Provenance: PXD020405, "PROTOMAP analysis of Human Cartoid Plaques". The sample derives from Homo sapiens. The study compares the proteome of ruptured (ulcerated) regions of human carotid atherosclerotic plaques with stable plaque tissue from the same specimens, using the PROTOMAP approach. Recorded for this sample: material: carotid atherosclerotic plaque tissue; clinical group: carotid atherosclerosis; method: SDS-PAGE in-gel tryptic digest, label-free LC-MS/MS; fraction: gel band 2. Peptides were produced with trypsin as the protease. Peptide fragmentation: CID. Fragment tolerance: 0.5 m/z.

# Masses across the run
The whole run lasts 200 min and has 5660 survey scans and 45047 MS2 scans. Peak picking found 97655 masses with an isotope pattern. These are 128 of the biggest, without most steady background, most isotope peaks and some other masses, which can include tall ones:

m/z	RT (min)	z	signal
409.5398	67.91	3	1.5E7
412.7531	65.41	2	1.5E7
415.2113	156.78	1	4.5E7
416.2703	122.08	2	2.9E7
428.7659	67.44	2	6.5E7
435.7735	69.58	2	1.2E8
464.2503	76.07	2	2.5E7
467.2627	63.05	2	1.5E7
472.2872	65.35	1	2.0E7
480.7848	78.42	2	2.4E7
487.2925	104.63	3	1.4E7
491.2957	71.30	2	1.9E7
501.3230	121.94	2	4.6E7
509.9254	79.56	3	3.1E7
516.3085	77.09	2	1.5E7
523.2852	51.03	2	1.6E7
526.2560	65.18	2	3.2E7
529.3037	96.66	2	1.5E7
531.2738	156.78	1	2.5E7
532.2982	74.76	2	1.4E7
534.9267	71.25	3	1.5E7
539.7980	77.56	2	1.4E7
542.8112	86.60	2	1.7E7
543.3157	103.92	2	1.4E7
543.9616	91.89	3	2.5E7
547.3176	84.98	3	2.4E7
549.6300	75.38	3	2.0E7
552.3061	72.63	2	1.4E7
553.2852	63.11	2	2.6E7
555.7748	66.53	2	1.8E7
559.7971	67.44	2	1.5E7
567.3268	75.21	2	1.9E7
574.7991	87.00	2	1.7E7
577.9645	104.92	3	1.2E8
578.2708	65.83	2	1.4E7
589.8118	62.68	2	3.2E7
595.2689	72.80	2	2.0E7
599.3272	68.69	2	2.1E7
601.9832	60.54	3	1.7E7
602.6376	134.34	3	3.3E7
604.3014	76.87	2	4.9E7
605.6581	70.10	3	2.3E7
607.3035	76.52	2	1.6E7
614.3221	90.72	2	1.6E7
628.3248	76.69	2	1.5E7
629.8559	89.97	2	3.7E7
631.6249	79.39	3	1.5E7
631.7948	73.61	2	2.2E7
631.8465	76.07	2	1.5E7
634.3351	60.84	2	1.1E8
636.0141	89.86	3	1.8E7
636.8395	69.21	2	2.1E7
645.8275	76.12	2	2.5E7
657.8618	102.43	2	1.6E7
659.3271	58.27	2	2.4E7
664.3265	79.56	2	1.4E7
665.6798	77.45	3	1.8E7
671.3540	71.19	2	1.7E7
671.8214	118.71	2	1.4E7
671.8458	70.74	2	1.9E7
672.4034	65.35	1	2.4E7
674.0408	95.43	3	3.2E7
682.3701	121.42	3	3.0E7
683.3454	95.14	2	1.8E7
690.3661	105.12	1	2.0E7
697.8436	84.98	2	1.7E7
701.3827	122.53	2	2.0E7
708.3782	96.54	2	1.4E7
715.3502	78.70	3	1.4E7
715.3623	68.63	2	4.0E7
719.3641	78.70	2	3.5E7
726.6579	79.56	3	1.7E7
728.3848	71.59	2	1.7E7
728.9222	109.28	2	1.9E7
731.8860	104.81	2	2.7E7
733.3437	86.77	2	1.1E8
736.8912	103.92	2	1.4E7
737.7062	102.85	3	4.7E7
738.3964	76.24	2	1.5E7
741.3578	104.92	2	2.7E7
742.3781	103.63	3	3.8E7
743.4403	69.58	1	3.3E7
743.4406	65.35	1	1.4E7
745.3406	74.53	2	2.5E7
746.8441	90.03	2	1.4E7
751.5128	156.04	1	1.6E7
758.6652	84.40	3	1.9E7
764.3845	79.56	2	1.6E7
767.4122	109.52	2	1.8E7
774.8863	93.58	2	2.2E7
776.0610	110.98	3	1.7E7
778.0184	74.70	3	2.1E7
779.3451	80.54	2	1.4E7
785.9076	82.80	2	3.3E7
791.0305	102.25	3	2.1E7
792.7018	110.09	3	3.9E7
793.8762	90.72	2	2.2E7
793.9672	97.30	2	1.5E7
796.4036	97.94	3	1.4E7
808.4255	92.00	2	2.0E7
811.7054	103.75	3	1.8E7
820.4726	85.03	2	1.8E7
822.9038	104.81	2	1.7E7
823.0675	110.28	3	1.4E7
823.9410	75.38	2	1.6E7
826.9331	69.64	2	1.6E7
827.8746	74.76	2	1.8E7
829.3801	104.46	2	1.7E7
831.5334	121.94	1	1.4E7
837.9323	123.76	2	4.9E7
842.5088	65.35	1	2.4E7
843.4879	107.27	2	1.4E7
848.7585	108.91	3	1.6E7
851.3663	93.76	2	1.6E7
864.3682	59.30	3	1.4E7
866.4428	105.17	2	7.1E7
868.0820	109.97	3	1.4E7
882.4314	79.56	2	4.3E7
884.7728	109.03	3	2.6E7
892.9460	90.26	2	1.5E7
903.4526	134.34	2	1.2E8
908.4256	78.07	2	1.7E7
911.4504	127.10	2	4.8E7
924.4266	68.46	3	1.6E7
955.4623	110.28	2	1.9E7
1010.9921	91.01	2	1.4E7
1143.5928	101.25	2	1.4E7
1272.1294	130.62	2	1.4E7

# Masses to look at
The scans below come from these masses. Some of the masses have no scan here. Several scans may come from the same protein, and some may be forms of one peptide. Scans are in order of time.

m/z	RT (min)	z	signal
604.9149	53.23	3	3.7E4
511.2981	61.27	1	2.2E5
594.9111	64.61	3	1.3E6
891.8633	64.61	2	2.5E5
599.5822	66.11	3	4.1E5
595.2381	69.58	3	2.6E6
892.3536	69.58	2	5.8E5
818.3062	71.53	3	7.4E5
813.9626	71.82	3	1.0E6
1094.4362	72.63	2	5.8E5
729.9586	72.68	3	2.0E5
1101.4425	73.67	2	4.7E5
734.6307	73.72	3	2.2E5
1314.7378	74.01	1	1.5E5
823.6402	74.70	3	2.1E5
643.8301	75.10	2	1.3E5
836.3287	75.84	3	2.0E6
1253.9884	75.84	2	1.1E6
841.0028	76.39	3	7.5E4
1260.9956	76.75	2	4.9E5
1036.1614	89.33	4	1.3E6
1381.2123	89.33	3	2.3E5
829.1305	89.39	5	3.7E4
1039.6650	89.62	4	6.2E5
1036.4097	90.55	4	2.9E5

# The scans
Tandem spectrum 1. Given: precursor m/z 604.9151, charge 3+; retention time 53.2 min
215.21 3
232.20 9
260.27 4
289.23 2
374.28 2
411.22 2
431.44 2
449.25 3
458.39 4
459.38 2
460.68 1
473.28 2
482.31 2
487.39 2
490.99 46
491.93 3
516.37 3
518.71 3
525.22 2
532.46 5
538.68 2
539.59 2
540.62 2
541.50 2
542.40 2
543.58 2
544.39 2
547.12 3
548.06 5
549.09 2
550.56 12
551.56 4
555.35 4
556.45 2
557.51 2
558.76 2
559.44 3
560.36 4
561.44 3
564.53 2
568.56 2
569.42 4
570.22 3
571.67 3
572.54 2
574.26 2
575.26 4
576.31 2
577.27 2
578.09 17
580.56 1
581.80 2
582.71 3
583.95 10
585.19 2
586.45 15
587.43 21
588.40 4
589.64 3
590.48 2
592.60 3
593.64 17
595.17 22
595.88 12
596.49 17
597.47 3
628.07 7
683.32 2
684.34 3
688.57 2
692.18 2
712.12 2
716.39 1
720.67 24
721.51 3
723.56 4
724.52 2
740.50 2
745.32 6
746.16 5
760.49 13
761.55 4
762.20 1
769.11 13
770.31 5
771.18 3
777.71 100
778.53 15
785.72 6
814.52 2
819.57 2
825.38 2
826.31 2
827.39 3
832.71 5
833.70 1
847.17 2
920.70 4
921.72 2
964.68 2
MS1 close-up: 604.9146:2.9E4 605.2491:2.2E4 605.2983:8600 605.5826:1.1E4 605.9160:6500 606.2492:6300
Fragment assignments:
777.71 y13++
490.99 y8++
720.67 y12++
232.20 a2
555.35 y5
684.34 y6
Likeliest peptide: C[Carbamidomethyl]VNGQC[Propionamide]VC[Carbamidomethyl]HEGFM[Oxidation]GK
Probability correct: 0.75

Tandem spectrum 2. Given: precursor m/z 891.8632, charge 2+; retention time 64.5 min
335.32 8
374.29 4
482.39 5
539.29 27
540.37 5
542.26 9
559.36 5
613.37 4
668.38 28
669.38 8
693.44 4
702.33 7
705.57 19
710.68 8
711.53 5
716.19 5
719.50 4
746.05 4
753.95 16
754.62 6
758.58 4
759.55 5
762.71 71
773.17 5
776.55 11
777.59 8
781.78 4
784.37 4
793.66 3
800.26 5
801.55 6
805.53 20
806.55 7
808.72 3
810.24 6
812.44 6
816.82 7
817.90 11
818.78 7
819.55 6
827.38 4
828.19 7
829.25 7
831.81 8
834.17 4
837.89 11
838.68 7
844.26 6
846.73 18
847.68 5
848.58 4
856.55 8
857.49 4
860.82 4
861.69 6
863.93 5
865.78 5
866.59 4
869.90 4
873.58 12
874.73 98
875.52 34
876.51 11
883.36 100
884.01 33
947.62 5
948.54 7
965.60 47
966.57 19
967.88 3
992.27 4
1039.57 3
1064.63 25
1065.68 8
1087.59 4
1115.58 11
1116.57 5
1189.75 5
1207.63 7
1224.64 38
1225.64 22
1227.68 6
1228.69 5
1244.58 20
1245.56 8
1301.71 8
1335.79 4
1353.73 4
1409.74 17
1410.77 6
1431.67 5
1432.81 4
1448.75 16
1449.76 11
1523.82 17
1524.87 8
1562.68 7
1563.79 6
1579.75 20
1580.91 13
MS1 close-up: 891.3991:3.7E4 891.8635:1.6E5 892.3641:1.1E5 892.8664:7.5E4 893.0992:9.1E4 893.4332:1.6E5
Fragment assignments:
762.71 y13++
965.60 y8
1224.64 y10
668.38 y6
539.29 y5
1064.63 y9
1225.64 y10 isotope
805.53 y7
1244.58 b10
1579.75 b13
966.57 y8 isotope
705.57 y12++
1409.74 y12
1523.82 y13
1448.75 b12
1580.91 b13 isotope
1449.76 b12 isotope
1115.58 b9
542.26 b5-NH3
1245.56 b10 isotope
1301.71 b11
1524.87 y13 isotope
669.38 y6 isotope
335.32 y3
1065.68 y9 isotope
948.54 y8-NH3
1207.63 y10-NH3
806.55 y7 isotope
702.33 b6-NH3
1562.68 b13-NH3
1227.68 b10-NH3
1410.77 y12 isotope
1563.79 b13-NH3 isotope
801.55 b7-NH3
540.37 y5 isotope
1116.57 b9 isotope
947.62 y8-H2O
1431.67 b12-NH3
559.36 b5
1228.69 b10-NH3 isotope
482.39 y4
719.50 b6
374.29 b3
1087.59 a9
1432.81 b12-NH3 isotope
Likeliest peptide: C[Carbamidomethyl]VNGQC[Carbamidomethyl]VC[Carbamidomethyl]HEGFMGK
Probability correct: 0.99

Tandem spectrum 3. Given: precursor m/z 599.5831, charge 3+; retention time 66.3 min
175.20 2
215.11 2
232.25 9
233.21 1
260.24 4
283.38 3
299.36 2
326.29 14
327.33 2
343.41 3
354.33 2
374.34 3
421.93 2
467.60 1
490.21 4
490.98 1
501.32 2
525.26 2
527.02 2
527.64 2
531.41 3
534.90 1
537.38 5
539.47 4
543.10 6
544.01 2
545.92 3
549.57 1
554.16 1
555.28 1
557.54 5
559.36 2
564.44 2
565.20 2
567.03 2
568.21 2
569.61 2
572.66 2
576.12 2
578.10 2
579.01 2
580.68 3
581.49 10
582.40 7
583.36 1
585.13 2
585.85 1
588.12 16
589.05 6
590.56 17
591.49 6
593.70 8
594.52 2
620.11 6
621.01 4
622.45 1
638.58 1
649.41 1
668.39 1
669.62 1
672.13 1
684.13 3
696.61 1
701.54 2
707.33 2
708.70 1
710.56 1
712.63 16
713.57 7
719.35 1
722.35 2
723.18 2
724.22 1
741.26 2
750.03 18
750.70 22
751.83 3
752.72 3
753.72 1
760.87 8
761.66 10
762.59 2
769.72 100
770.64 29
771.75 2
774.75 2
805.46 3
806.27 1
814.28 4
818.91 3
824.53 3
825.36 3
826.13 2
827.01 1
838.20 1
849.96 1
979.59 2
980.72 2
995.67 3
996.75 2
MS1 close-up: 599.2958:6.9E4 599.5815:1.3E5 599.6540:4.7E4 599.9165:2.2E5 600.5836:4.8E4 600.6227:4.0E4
Compared with scan 2, the neutral mass is about 14.02 Da heavier. Recurring here: that scan's b3, b5 and y7. Moved by the same mass, divided by the ion's charge: that scan's y12++ to 712.63, y13++ to 769.72.
Fragment assignments:
769.72 y13++
712.63 y12++
232.25 a2
593.70 parent-H2O+++
260.24 b2
490.21 y8++
374.34 b3
818.91 y14++
805.46 y7
559.36 b5
806.27 y7 isotope
Likeliest peptide: C[Carbamidomethyl]VNGQC[Carbamidomethyl]VC[Propionamide]HEGFMGK
Probability correct: 0.70

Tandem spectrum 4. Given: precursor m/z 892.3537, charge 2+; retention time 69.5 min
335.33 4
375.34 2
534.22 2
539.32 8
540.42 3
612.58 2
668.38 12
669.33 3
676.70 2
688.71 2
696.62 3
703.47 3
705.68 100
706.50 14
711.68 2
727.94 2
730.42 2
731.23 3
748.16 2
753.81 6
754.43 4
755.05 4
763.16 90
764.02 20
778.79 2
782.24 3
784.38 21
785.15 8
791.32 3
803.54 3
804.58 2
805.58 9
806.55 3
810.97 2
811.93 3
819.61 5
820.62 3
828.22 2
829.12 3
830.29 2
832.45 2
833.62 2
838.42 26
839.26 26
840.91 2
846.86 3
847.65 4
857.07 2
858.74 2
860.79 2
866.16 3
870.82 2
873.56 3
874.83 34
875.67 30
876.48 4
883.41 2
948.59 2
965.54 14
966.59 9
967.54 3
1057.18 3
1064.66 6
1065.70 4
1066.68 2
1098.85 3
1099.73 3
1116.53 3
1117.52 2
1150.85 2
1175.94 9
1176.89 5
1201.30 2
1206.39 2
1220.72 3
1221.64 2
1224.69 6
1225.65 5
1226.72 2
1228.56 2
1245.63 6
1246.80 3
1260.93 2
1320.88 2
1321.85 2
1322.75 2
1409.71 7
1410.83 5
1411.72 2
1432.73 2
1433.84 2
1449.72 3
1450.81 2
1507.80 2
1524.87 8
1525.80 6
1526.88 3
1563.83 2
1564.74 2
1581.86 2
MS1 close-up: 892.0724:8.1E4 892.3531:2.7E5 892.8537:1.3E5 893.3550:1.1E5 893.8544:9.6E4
Against scan 2, this peptide measures about 0.98 Da heavier. The peaks in common include that scan's y6, y7, y8, y9, y10, y12, y12++ and y13++.
Fragment assignments:
705.68 y12++
763.16 y13++
965.54 y8
668.38 y6
805.58 y7
966.59 y8 isotope
539.32 y5
1524.87 y13
1409.71 y12
1224.69 y10
1245.63 b10
1064.66 y9
1525.80 y13 isotope
1410.83 y12 isotope
1225.65 y10 isotope
1065.70 y9 isotope
335.33 y3
669.33 y6 isotope
540.42 y5 isotope
1116.53 b9
1449.72 b12
806.55 y7 isotope
703.47 b6-NH3
1246.80 b10 isotope
1432.73 b12-NH3
1450.81 b12 isotope
1228.56 b10-NH3
1117.52 b9 isotope
1433.84 b12-NH3 isotope
375.34 b3
Likeliest peptide: C[Carbamidomethyl]VN[Deamidated]GQC[Carbamidomethyl]VC[Carbamidomethyl]HEGFMGK
Probability correct: 0.99

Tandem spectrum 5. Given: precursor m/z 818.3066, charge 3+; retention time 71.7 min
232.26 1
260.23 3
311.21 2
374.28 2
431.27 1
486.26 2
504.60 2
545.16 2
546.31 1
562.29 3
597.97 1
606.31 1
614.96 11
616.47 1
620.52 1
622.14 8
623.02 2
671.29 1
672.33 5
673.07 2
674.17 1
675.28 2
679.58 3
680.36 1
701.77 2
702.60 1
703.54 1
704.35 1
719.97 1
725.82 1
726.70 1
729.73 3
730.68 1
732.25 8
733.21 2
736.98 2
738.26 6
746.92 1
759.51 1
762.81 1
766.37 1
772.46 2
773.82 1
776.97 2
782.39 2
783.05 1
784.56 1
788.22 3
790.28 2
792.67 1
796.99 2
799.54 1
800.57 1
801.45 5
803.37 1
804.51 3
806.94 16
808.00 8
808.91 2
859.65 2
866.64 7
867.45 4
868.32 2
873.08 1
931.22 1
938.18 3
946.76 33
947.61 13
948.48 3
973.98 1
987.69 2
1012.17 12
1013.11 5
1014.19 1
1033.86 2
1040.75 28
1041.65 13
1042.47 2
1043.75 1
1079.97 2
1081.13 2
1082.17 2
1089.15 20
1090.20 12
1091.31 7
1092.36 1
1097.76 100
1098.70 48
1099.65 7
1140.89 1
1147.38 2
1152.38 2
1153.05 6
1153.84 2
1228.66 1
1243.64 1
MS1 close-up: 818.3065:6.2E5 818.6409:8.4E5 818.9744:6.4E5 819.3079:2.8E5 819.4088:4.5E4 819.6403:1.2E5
Fragment assignments:
1097.76 y18++
946.76 y15++
1040.75 y17++
1012.17 y16++
614.96 y10++
672.33 y11++
729.73 y12++
562.29 b5
260.23 b2
374.28 b3
Likeliest peptide: C[Carbamidomethyl]VNGMC[Carbamidomethyl]VC[Propionamide]DDGYTGEDC[Carbamidomethyl]RDR
Probability correct: 0.75

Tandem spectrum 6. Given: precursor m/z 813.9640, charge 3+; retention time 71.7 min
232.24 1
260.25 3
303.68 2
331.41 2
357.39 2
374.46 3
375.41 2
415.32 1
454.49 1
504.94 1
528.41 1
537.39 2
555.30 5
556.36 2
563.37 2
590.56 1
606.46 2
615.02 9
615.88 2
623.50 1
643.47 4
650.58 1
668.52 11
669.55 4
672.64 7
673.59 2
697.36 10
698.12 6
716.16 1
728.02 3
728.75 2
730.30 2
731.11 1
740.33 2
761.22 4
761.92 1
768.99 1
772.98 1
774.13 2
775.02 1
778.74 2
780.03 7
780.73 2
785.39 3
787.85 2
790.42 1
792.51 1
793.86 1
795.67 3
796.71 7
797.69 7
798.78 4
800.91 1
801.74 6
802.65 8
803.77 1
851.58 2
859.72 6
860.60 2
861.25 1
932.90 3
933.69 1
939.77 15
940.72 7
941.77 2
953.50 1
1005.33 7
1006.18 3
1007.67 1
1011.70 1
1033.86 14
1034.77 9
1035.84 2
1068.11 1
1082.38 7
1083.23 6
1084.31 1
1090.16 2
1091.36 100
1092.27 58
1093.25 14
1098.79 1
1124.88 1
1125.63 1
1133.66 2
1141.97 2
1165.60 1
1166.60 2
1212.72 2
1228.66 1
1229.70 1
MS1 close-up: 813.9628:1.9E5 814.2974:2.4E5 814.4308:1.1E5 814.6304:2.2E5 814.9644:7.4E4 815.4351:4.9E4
Fragment assignments:
1091.36 y18++
939.77 y15++
1033.86 y17++
615.02 y10++
795.67 b14++
260.25 b2
1133.66 b19++
Likeliest peptide: C[Carbamidomethyl]VN[Deamidated]GMC[Carbamidomethyl]VC[Carbamidomethyl]DDGYTGEDC[Carbamidomethyl]RDR
Probability correct: 0.35

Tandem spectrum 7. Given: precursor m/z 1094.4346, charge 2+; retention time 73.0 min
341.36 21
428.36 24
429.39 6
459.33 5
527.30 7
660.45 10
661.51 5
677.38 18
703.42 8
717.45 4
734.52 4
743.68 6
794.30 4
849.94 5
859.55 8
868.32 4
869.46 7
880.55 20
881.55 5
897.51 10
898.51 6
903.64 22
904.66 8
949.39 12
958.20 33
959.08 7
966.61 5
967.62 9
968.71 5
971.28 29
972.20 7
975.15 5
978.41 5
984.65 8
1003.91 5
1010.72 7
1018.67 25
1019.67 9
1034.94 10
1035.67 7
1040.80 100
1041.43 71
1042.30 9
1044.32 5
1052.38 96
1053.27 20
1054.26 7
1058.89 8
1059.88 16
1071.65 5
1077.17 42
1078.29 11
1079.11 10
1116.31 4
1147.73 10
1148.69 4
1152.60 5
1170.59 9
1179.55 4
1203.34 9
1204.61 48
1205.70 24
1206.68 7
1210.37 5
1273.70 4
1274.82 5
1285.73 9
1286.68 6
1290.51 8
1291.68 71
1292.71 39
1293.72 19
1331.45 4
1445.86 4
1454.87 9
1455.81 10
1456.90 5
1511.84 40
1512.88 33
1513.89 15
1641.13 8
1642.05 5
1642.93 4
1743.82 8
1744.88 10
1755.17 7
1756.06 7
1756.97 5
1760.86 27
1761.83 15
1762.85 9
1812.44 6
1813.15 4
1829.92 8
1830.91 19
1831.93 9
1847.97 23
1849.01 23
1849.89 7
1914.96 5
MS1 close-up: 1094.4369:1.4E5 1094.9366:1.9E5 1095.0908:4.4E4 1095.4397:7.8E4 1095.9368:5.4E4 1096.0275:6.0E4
Fragment assignments:
1041.43 b9
1291.68 y12
1204.61 y11
1511.84 y14
1292.71 y12 isotope
1512.88 y14 isotope
958.20 y17++
1760.86 b15
1018.67 y9
1205.70 y11 isotope
428.36 y4
1849.01 b16 isotope
1847.97 b16
903.64 y8
341.36 y3
880.55 b7-NH3
1830.91 b16-NH3
677.38 b5
1761.83 b15 isotope
1455.81 y13 isotope
1744.88 b15-NH3 isotope
660.45 b5-NH3
897.51 b7
1147.73 y10
967.62 b8-NH3
1019.67 y9 isotope
1285.73 b11
1454.87 y13
1042.30 b9 isotope
1831.93 b16-NH3 isotope
1170.59 b10
1829.92 b16-H2O
904.66 y8 isotope
984.65 b8
1743.82 b15-NH3
527.30 y5
869.46 a7
1286.68 b11 isotope
898.51 b7 isotope
743.68 y7
429.39 y4 isotope
968.71 b8-NH3 isotope
881.55 b7-NH3 isotope
1914.96 y17
966.61 b8-H2O
661.51 b5-NH3 isotope
1152.60 b10-H2O
1148.69 y10 isotope
1273.70 y12-H2O
734.52 b6
717.45 b6-NH3
Likeliest peptide: C[Carbamidomethyl]IC[Carbamidomethyl]NEGYSGEDC[Carbamidomethyl]SEVSPPK
Probability correct: 0.99

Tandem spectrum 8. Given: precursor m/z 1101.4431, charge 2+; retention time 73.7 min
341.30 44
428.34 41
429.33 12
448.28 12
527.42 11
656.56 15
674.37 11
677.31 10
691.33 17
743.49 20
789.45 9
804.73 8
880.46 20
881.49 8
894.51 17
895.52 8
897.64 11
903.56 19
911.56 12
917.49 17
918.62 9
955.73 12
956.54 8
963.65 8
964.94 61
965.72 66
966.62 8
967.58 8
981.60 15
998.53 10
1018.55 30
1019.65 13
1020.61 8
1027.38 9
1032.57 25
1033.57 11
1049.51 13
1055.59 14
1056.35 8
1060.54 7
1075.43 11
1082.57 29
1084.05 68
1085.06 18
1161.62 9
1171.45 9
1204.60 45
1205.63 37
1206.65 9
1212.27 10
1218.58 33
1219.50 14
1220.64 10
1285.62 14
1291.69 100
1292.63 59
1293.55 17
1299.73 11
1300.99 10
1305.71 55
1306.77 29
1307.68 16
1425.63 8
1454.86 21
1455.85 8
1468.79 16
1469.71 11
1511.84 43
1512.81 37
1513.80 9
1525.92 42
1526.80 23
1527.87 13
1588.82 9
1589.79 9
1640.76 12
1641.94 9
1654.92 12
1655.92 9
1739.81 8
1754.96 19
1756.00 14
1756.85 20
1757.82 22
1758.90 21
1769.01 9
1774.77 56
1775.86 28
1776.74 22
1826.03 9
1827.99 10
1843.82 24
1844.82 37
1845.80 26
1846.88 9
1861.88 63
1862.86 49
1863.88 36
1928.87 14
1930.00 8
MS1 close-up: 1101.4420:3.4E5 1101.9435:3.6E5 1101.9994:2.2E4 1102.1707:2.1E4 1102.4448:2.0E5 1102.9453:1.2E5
Against scan 7, the neutral mass is about 14.02 Da heavier. The peaks in common include that scan's y5, y7, y8, y9, y11, y12, y13 and y14. Shifted by that mass: scan 7's b5 to 691.33, b7 to 911.56, b8 to 998.53, b9 to 1055.59, b15 to 1774.77.
Fragment assignments:
1291.69 y12
1861.88 b16
964.94 y17++
1292.63 y12 isotope
1774.77 b15
1862.86 b16 isotope
1204.60 y11
341.30 y3
1511.84 y14
428.34 y4
1205.63 y11 isotope
1512.81 y14 isotope
1018.55 y9
1775.86 b15 isotope
1843.82 b16-H2O
1454.86 y13
743.49 y7
903.56 y8
1754.96 y16
894.51 b7-NH3
691.33 b5
656.56 y6
1756.00 y16 isotope
1055.59 b9
1928.87 y17
1019.65 y9 isotope
911.56 b7
1640.76 y15
429.33 y4 isotope
448.28 b3
674.37 b5-NH3
527.42 y5
998.53 b8
1641.94 y15 isotope
1930.00 y17 isotope
1455.85 y13 isotope
895.52 b7-NH3 isotope
Likeliest peptide: C[Carbamidomethyl]IC[Propionamide]NEGYSGEDC[Carbamidomethyl]SEVSPPK
Probability correct: 0.90

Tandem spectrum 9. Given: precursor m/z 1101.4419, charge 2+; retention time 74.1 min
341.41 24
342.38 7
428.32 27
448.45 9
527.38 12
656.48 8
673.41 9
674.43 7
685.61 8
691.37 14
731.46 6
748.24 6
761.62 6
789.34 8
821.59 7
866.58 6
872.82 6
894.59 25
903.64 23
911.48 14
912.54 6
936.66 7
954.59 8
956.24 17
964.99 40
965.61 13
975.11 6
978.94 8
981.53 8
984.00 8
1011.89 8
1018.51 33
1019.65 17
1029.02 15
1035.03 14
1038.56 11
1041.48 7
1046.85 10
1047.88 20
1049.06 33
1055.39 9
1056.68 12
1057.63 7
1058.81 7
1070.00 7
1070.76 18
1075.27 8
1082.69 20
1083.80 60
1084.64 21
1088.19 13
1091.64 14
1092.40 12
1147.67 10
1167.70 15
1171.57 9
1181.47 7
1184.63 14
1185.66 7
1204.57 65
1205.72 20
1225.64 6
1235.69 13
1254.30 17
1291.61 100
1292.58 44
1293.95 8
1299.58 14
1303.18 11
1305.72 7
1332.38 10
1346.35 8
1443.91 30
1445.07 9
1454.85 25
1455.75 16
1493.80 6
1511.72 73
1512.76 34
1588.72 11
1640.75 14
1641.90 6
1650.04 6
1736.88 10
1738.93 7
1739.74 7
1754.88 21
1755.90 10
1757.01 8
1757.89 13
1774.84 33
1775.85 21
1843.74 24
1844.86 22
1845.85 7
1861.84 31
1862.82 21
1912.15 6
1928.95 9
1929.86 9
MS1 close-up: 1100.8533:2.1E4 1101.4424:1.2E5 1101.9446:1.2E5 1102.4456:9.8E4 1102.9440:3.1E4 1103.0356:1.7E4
Same precursor as scan 8 and at about the same time. The peaks in common include that scan's y11, y12, y13, y14, y15, y16, y17 and y17++.
Fragment assignments:
1291.61 y12
1511.72 y14
1204.57 y11
1292.58 y12 isotope
964.99 y17++
1512.76 y14 isotope
1018.51 y9
1774.84 b15
1861.84 b16
428.32 y4
1454.85 y13
894.59 b7-NH3
341.41 y3
1843.74 b16-H2O
903.64 y8
1844.86 b16-H2O isotope
1754.88 y16
1862.82 b16 isotope
1775.85 b15 isotope
1205.72 y11 isotope
1019.65 y9 isotope
1455.75 y13 isotope
1167.70 b10-NH3
911.48 b7
1640.75 y15
1299.58 b11
691.37 b5
1184.63 b10
1757.89 b15-NH3
527.38 y5
1038.56 b9-NH3
1736.88 y16-H2O
1147.67 y10
1755.90 y16 isotope
673.41 b5-H2O
448.45 b3
1055.39 b9
1928.95 y17
1929.86 y17 isotope
981.53 b8-NH3
656.48 y6
1185.66 b10 isotope
1641.90 y15 isotope
912.54 b7 isotope
1493.80 y14-H2O
731.46 b6-NH3
Likeliest peptide: C[Carbamidomethyl]IC[Propionamide]NEGYSGEDC[Carbamidomethyl]SEVSPPK
Probability correct: 0.90

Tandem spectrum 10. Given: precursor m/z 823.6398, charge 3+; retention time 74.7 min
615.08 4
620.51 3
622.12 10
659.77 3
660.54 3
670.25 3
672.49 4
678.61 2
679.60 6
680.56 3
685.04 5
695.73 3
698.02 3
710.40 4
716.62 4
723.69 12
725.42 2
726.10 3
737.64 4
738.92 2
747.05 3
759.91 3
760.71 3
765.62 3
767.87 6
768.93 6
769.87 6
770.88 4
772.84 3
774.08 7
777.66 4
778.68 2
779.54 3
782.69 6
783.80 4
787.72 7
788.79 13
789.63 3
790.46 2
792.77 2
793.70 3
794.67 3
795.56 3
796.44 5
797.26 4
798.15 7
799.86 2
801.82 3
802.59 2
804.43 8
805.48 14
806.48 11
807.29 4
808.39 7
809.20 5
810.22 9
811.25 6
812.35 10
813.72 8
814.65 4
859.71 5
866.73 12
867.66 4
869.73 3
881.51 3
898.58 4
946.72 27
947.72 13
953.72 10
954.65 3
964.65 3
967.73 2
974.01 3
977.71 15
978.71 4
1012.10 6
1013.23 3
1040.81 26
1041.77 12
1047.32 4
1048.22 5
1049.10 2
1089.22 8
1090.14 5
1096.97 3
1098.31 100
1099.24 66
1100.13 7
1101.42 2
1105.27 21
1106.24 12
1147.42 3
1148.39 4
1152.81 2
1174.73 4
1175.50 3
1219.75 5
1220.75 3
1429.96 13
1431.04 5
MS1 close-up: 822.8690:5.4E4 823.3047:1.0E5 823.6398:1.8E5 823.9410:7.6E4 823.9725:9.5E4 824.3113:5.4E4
Fragment assignments:
946.72 y15++
1105.27 y18++
866.73 y14++
622.12 y10++
Likeliest peptide: C[Carbamidomethyl]VNGM[Oxidation]C[Carbamidomethyl]VC[Carbamidomethyl]DDGYTGEDC[Propionamide]RDR
Probability correct: 0.35

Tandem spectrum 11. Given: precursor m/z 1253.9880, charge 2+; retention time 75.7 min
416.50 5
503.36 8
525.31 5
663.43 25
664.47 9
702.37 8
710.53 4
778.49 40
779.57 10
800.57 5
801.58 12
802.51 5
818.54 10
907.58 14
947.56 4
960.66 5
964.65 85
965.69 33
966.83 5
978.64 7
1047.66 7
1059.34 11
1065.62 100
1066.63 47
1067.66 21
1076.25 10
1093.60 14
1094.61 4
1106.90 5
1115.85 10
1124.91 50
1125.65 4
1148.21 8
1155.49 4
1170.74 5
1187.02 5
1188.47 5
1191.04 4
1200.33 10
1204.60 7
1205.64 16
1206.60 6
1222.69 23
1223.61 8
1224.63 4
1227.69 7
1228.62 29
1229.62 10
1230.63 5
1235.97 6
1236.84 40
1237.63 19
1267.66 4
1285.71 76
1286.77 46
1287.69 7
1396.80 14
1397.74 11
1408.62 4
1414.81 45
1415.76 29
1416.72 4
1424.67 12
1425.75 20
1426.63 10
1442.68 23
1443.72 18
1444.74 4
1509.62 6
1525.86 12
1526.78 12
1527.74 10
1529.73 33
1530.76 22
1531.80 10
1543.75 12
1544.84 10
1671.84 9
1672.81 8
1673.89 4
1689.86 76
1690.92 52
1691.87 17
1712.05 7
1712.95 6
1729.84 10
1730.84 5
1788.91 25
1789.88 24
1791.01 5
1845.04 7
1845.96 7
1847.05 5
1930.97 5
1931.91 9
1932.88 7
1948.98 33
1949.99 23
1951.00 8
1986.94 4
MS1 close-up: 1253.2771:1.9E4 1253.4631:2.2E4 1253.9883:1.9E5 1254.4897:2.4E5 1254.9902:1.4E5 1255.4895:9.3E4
Fragment assignments:
1065.62 y9
964.65 y8
1285.71 y11
1689.86 y14
1690.92 y14 isotope
1124.91 y19++
1066.63 y9 isotope
1286.77 y11 isotope
1414.81 y12
778.49 y6
965.69 y8 isotope
1948.98 y16
1529.73 y13
1415.76 y12 isotope
1228.62 y10
663.43 y5
1788.91 y15
1789.88 y15 isotope
1949.99 y16 isotope
1442.68 b12
1222.69 b10
1530.76 y13 isotope
1443.72 b12 isotope
1205.64 b10-NH3
1396.80 y12-H2O
907.58 y7
1093.60 b9
1424.67 b12-H2O
801.58 b7-NH3
1543.75 b13
779.57 y6 isotope
1729.84 b15
818.54 b7
1544.84 b13 isotope
1229.62 y10 isotope
1671.84 y14-H2O
1931.91 y16-NH3
664.47 y5 isotope
503.36 y4
702.37 b6-NH3
1223.61 b10 isotope
978.64 b8
1204.60 b10-H2O
1047.66 y9-H2O
1932.88 y16-NH3 isotope
1206.60 b10-NH3 isotope
1930.97 y16-H2O
416.50 y3
800.57 b7-H2O
802.51 b7-NH3 isotope
1730.84 b15 isotope
1267.66 y11-H2O
1094.61 b9 isotope
947.56 y8-NH3
1986.94 b17-H2O
Likeliest peptide: C[Carbamidomethyl]VNGQC[Carbamidomethyl]VC[Carbamidomethyl]DEGYTGEDC[Carbamidomethyl]SQLR
Probability correct: 0.99

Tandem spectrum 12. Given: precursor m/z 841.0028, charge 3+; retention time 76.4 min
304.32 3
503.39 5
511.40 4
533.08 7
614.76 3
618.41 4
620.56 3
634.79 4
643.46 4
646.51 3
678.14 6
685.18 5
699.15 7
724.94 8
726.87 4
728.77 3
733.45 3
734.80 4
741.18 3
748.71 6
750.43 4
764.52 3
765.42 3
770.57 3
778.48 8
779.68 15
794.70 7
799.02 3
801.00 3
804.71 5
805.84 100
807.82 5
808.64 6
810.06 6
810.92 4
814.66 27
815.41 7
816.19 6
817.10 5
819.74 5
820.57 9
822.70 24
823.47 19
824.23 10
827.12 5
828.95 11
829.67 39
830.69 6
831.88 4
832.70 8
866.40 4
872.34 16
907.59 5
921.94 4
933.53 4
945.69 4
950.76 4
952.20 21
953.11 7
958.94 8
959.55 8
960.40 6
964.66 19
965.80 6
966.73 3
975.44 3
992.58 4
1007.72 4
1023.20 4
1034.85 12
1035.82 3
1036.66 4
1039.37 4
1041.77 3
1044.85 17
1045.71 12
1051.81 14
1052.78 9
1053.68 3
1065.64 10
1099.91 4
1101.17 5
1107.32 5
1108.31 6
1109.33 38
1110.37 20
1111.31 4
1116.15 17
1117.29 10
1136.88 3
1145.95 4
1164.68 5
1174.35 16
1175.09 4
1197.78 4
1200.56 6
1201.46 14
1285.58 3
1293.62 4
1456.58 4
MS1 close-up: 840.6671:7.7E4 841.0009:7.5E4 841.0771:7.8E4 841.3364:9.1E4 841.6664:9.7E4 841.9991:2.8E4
Against scan 11, the neutral mass is about 14.03 Da heavier. Recurring here: that scan's y4, y6, y8, y9 and y11. Shifted by that mass: scan 11's b9 to 1107.32, b12 to 1456.58.
Fragment assignments:
964.66 y8
1044.85 b18-H2O++ or b18-NH3++
872.34 b15++
1174.35 y20++ or b20++
779.68 b13++
1065.64 y9
778.48 y6
965.80 y8 isotope
503.39 y4
1107.32 b9
643.46 y11++
1456.58 b12
1285.58 y11
614.76 y10++
Likeliest peptide: C[Propionamide]VNGQC[Carbamidomethyl]VC[Carbamidomethyl]DEGYTGEDC[Carbamidomethyl]SQLR
Probability correct: 0.80

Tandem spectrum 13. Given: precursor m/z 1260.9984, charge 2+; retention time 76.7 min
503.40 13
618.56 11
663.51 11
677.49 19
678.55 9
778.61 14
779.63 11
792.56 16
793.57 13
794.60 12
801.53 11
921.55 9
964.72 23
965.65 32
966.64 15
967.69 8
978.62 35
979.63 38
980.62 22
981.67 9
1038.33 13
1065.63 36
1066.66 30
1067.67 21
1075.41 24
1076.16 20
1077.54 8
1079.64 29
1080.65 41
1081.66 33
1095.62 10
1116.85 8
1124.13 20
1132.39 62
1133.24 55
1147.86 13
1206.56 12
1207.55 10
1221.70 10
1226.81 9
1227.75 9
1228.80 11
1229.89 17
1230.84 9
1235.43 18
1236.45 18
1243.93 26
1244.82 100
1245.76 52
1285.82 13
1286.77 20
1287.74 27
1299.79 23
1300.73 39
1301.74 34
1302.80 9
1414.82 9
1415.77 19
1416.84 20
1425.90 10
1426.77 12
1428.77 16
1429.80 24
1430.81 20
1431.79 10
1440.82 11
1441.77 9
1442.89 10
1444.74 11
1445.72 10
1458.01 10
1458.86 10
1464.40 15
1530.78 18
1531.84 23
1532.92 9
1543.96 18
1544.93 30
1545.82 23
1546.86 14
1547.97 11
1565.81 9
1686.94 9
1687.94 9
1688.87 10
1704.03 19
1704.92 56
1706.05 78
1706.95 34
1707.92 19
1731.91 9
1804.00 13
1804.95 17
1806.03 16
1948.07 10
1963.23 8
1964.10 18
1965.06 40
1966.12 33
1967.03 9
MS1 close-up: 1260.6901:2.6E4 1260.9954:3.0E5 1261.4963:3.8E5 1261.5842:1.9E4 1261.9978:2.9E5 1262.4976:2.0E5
Fragment assignments:
1065.63 a9 or y18-H2O++
978.62 y8 or b8
1079.64 y9
1075.41 b9-H2O
1299.79 y11
677.49 y5
1543.96 y13 or b13
792.56 y6
1428.77 y12
503.40 y4
801.53 b7-NH3
678.55 y5 isotope
921.55 y7
Likeliest peptide: C[Carbamidomethyl]VNGQC[Carbamidomethyl]VC[Carbamidomethyl]DEGYTGEDC[Propionamide]SQLR
Probability correct: 0.40

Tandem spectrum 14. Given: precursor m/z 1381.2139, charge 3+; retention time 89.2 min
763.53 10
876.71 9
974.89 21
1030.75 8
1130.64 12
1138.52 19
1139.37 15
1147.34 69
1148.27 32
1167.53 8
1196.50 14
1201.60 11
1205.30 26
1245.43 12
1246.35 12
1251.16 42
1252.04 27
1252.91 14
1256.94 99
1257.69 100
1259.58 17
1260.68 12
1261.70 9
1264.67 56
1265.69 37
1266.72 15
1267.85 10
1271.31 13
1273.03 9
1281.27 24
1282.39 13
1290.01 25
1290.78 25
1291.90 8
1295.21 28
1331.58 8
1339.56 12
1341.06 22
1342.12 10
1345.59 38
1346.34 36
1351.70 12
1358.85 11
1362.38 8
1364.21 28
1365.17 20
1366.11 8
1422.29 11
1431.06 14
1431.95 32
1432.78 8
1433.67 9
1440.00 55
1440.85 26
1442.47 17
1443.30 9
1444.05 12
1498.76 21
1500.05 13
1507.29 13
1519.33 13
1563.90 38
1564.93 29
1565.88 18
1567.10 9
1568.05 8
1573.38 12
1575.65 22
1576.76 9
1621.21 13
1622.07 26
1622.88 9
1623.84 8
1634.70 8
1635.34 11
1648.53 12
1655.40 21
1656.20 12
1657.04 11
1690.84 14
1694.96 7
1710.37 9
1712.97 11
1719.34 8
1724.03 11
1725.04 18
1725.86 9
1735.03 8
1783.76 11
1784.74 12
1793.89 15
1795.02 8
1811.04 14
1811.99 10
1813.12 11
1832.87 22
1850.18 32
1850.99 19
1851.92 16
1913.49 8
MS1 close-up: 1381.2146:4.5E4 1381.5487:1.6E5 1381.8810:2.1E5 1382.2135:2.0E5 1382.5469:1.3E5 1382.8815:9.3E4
Fragment assignments:
1256.94 y33+++
1147.34 y20++
1264.67 y11
1440.00 b25++
1563.90 y14
1265.69 y11 isotope
1850.18 b16
1622.07 b14
1290.01 y23++
1655.40 y29++
974.89 y17++
1850.99 b16 isotope
1442.47 y26++
1811.04 y16
1130.64 b9
1724.03 y15
763.53 y7
1811.99 y16 isotope
1622.88 b14 isotope
876.71 y8
1735.03 b15
Likeliest peptide: C[Carbamidomethyl]VDGQC[Carbamidomethyl]IC[Carbamidomethyl]HEGFTGLDC[Carbamidomethyl]GQHSC[Carbamidomethyl]PSDC[Carbamidomethyl]NNLGQC[Carbamidomethyl]VSGR
Probability correct: 0.90

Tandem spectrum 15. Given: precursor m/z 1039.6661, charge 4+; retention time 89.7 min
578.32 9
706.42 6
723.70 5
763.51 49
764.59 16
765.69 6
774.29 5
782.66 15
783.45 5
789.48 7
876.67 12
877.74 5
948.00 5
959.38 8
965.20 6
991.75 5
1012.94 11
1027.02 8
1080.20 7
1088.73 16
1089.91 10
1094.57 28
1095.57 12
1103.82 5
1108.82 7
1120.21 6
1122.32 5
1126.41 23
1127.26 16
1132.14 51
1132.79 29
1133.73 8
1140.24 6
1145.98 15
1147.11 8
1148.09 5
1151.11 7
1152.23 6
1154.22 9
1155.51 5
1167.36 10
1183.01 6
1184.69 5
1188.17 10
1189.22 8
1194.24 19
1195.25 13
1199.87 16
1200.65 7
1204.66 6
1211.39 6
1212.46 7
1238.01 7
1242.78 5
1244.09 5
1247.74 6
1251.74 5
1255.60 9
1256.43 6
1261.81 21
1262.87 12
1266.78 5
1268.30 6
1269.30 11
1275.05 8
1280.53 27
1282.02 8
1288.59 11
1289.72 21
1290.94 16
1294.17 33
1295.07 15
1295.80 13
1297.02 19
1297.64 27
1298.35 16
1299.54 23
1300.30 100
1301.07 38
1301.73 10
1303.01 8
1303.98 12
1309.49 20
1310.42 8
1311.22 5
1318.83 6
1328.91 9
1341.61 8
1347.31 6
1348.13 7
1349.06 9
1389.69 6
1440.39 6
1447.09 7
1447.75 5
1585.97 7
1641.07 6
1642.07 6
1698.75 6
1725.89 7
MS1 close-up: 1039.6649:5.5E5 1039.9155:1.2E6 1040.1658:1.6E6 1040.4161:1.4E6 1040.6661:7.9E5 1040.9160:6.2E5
Fragment assignments: none
Likeliest peptide: none found

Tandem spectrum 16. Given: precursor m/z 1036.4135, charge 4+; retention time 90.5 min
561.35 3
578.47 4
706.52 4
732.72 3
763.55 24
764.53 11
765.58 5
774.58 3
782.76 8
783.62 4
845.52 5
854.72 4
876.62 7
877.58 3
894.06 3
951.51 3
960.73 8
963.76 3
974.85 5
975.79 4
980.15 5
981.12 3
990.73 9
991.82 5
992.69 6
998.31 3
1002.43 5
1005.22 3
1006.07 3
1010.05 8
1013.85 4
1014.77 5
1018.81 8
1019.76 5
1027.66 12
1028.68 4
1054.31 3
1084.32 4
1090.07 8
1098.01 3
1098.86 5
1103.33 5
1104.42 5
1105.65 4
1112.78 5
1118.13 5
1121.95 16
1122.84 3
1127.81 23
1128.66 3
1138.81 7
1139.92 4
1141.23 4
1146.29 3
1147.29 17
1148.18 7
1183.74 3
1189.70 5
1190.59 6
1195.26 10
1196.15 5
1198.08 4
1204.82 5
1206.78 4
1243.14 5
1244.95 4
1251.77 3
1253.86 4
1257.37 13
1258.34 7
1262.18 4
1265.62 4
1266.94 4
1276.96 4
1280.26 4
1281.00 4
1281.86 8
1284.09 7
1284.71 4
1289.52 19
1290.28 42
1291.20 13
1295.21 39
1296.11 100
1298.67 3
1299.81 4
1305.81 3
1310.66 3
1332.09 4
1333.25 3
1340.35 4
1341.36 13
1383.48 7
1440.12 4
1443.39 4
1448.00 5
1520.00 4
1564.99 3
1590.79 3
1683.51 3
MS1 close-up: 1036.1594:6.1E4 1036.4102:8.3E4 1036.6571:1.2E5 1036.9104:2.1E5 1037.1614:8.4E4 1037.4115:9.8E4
Fragment assignments:
1290.28 b22++
1295.21 y34+++
763.55 y7
1147.29 y20++
764.53 y7 isotope
1195.26 y31+++
990.73 y9
782.76 y14++ or b13++
876.62 y8
991.82 y9 isotope
706.52 y6
578.47 y5
877.58 y8 isotope
Likeliest peptide: C[Carbamidomethyl]VDGQC[Carbamidomethyl]IC[Carbamidomethyl]HEGFTGLDC[Carbamidomethyl]GQHSC[Carbamidomethyl]PSDC[Carbamidomethyl]NNLGQC[Carbamidomethyl]VSGR at M+1
Probability correct: 0.40
Runners-up: C[Carbamidomethyl]VDGQC[Carbamidomethyl]IC[Carbamidomethyl]HEGFTGLDC[Carbamidomethyl]GQHSC[Carbamidomethyl]PSDC[Carbamidomethyl]N[Deamidated]NLGQC[Carbamidomethyl]VSGR - 0.20; C[Carbamidomethyl]VDGQC[Carbamidomethyl]IC[Carbamidomethyl]HEGFTGLDC[Carbamidomethyl]GQHSC[Carbamidomethyl]PSDC[Carbamidomethyl]NN[Deamidated]LGQC[Carbamidomethyl]VSGR - 0.15

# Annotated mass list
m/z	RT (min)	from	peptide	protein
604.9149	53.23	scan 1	C[Carbamidomethyl]VNGQC[Propionamide]VC[Carbamidomethyl]HEGFM[Oxidation]GK (uncertain)	TNC, if the peptide is right
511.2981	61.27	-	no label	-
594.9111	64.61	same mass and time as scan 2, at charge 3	C[Carbamidomethyl]VNGQC[Carbamidomethyl]VC[Carbamidomethyl]HEGFMGK	TNC
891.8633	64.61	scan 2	C[Carbamidomethyl]VNGQC[Carbamidomethyl]VC[Carbamidomethyl]HEGFMGK	TNC
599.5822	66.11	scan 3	C[Carbamidomethyl]VNGQC[Carbamidomethyl]VC[Propionamide]HEGFMGK (uncertain)	TNC, if the peptide is right
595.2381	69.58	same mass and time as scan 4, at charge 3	C[Carbamidomethyl]VN[Deamidated]GQC[Carbamidomethyl]VC[Carbamidomethyl]HEGFMGK	TNC
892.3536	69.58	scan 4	C[Carbamidomethyl]VN[Deamidated]GQC[Carbamidomethyl]VC[Carbamidomethyl]HEGFMGK	TNC
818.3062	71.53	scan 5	C[Carbamidomethyl]VNGMC[Carbamidomethyl]VC[Propionamide]DDGYTGEDC[Carbamidomethyl]RDR (uncertain)	TNC, if the peptide is right
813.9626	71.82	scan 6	C[Carbamidomethyl]VN[Deamidated]GMC[Carbamidomethyl]VC[Carbamidomethyl]DDGYTGEDC[Carbamidomethyl]RDR (only a guess)	TNC, if the peptide is right
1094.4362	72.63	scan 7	C[Carbamidomethyl]IC[Carbamidomethyl]NEGYSGEDC[Carbamidomethyl]SEVSPPK	TNC
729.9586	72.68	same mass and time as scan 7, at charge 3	C[Carbamidomethyl]IC[Carbamidomethyl]NEGYSGEDC[Carbamidomethyl]SEVSPPK	TNC
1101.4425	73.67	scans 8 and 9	C[Carbamidomethyl]IC[Propionamide]NEGYSGEDC[Carbamidomethyl]SEVSPPK	TNC
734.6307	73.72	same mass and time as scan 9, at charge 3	C[Carbamidomethyl]IC[Propionamide]NEGYSGEDC[Carbamidomethyl]SEVSPPK	TNC
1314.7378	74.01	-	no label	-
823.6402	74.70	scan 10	C[Carbamidomethyl]VNGM[Oxidation]C[Carbamidomethyl]VC[Carbamidomethyl]DDGYTGEDC[Propionamide]RDR (only a guess)	TNC, if the peptide is right
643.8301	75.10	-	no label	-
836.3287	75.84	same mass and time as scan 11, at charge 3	C[Carbamidomethyl]VNGQC[Carbamidomethyl]VC[Carbamidomethyl]DEGYTGEDC[Carbamidomethyl]SQLR	TNC
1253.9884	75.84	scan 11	C[Carbamidomethyl]VNGQC[Carbamidomethyl]VC[Carbamidomethyl]DEGYTGEDC[Carbamidomethyl]SQLR	TNC
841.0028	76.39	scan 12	C[Propionamide]VNGQC[Carbamidomethyl]VC[Carbamidomethyl]DEGYTGEDC[Carbamidomethyl]SQLR (uncertain)	TNC, if the peptide is right
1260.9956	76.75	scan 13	C[Carbamidomethyl]VNGQC[Carbamidomethyl]VC[Carbamidomethyl]DEGYTGEDC[Propionamide]SQLR (only a guess)	TNC, if the peptide is right
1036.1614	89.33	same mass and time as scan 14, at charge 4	C[Carbamidomethyl]VDGQC[Carbamidomethyl]IC[Carbamidomethyl]HEGFTGLDC[Carbamidomethyl]GQHSC[Carbamidomethyl]PSDC[Carbamidomethyl]NNLGQC[Carbamidomethyl]VSGR	TNC
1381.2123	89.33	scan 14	C[Carbamidomethyl]VDGQC[Carbamidomethyl]IC[Carbamidomethyl]HEGFTGLDC[Carbamidomethyl]GQHSC[Carbamidomethyl]PSDC[Carbamidomethyl]NNLGQC[Carbamidomethyl]VSGR	TNC
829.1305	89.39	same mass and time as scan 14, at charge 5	C[Carbamidomethyl]VDGQC[Carbamidomethyl]IC[Carbamidomethyl]HEGFTGLDC[Carbamidomethyl]GQHSC[Carbamidomethyl]PSDC[Carbamidomethyl]NNLGQC[Carbamidomethyl]VSGR	TNC
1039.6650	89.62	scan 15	no label	-
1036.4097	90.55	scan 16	C[Carbamidomethyl]VDGQC[Carbamidomethyl]IC[Carbamidomethyl]HEGFTGLDC[Carbamidomethyl]GQHSC[Carbamidomethyl]PSDC[Carbamidomethyl]NNLGQC[Carbamidomethyl]VSGR at M+1 (only a guess)	TNC, if the peptide is right

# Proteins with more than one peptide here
- Scans 2, 4, 7, 8, 9, 11 and 14: 4 peptides of Tenascin (TNC, P24821). These scans cover residues 418-438, 542-556 and 573-627 of its 2201 residues. Scans 1, 3, 5, 6, 10, 12, 13 and 16 may belong here too.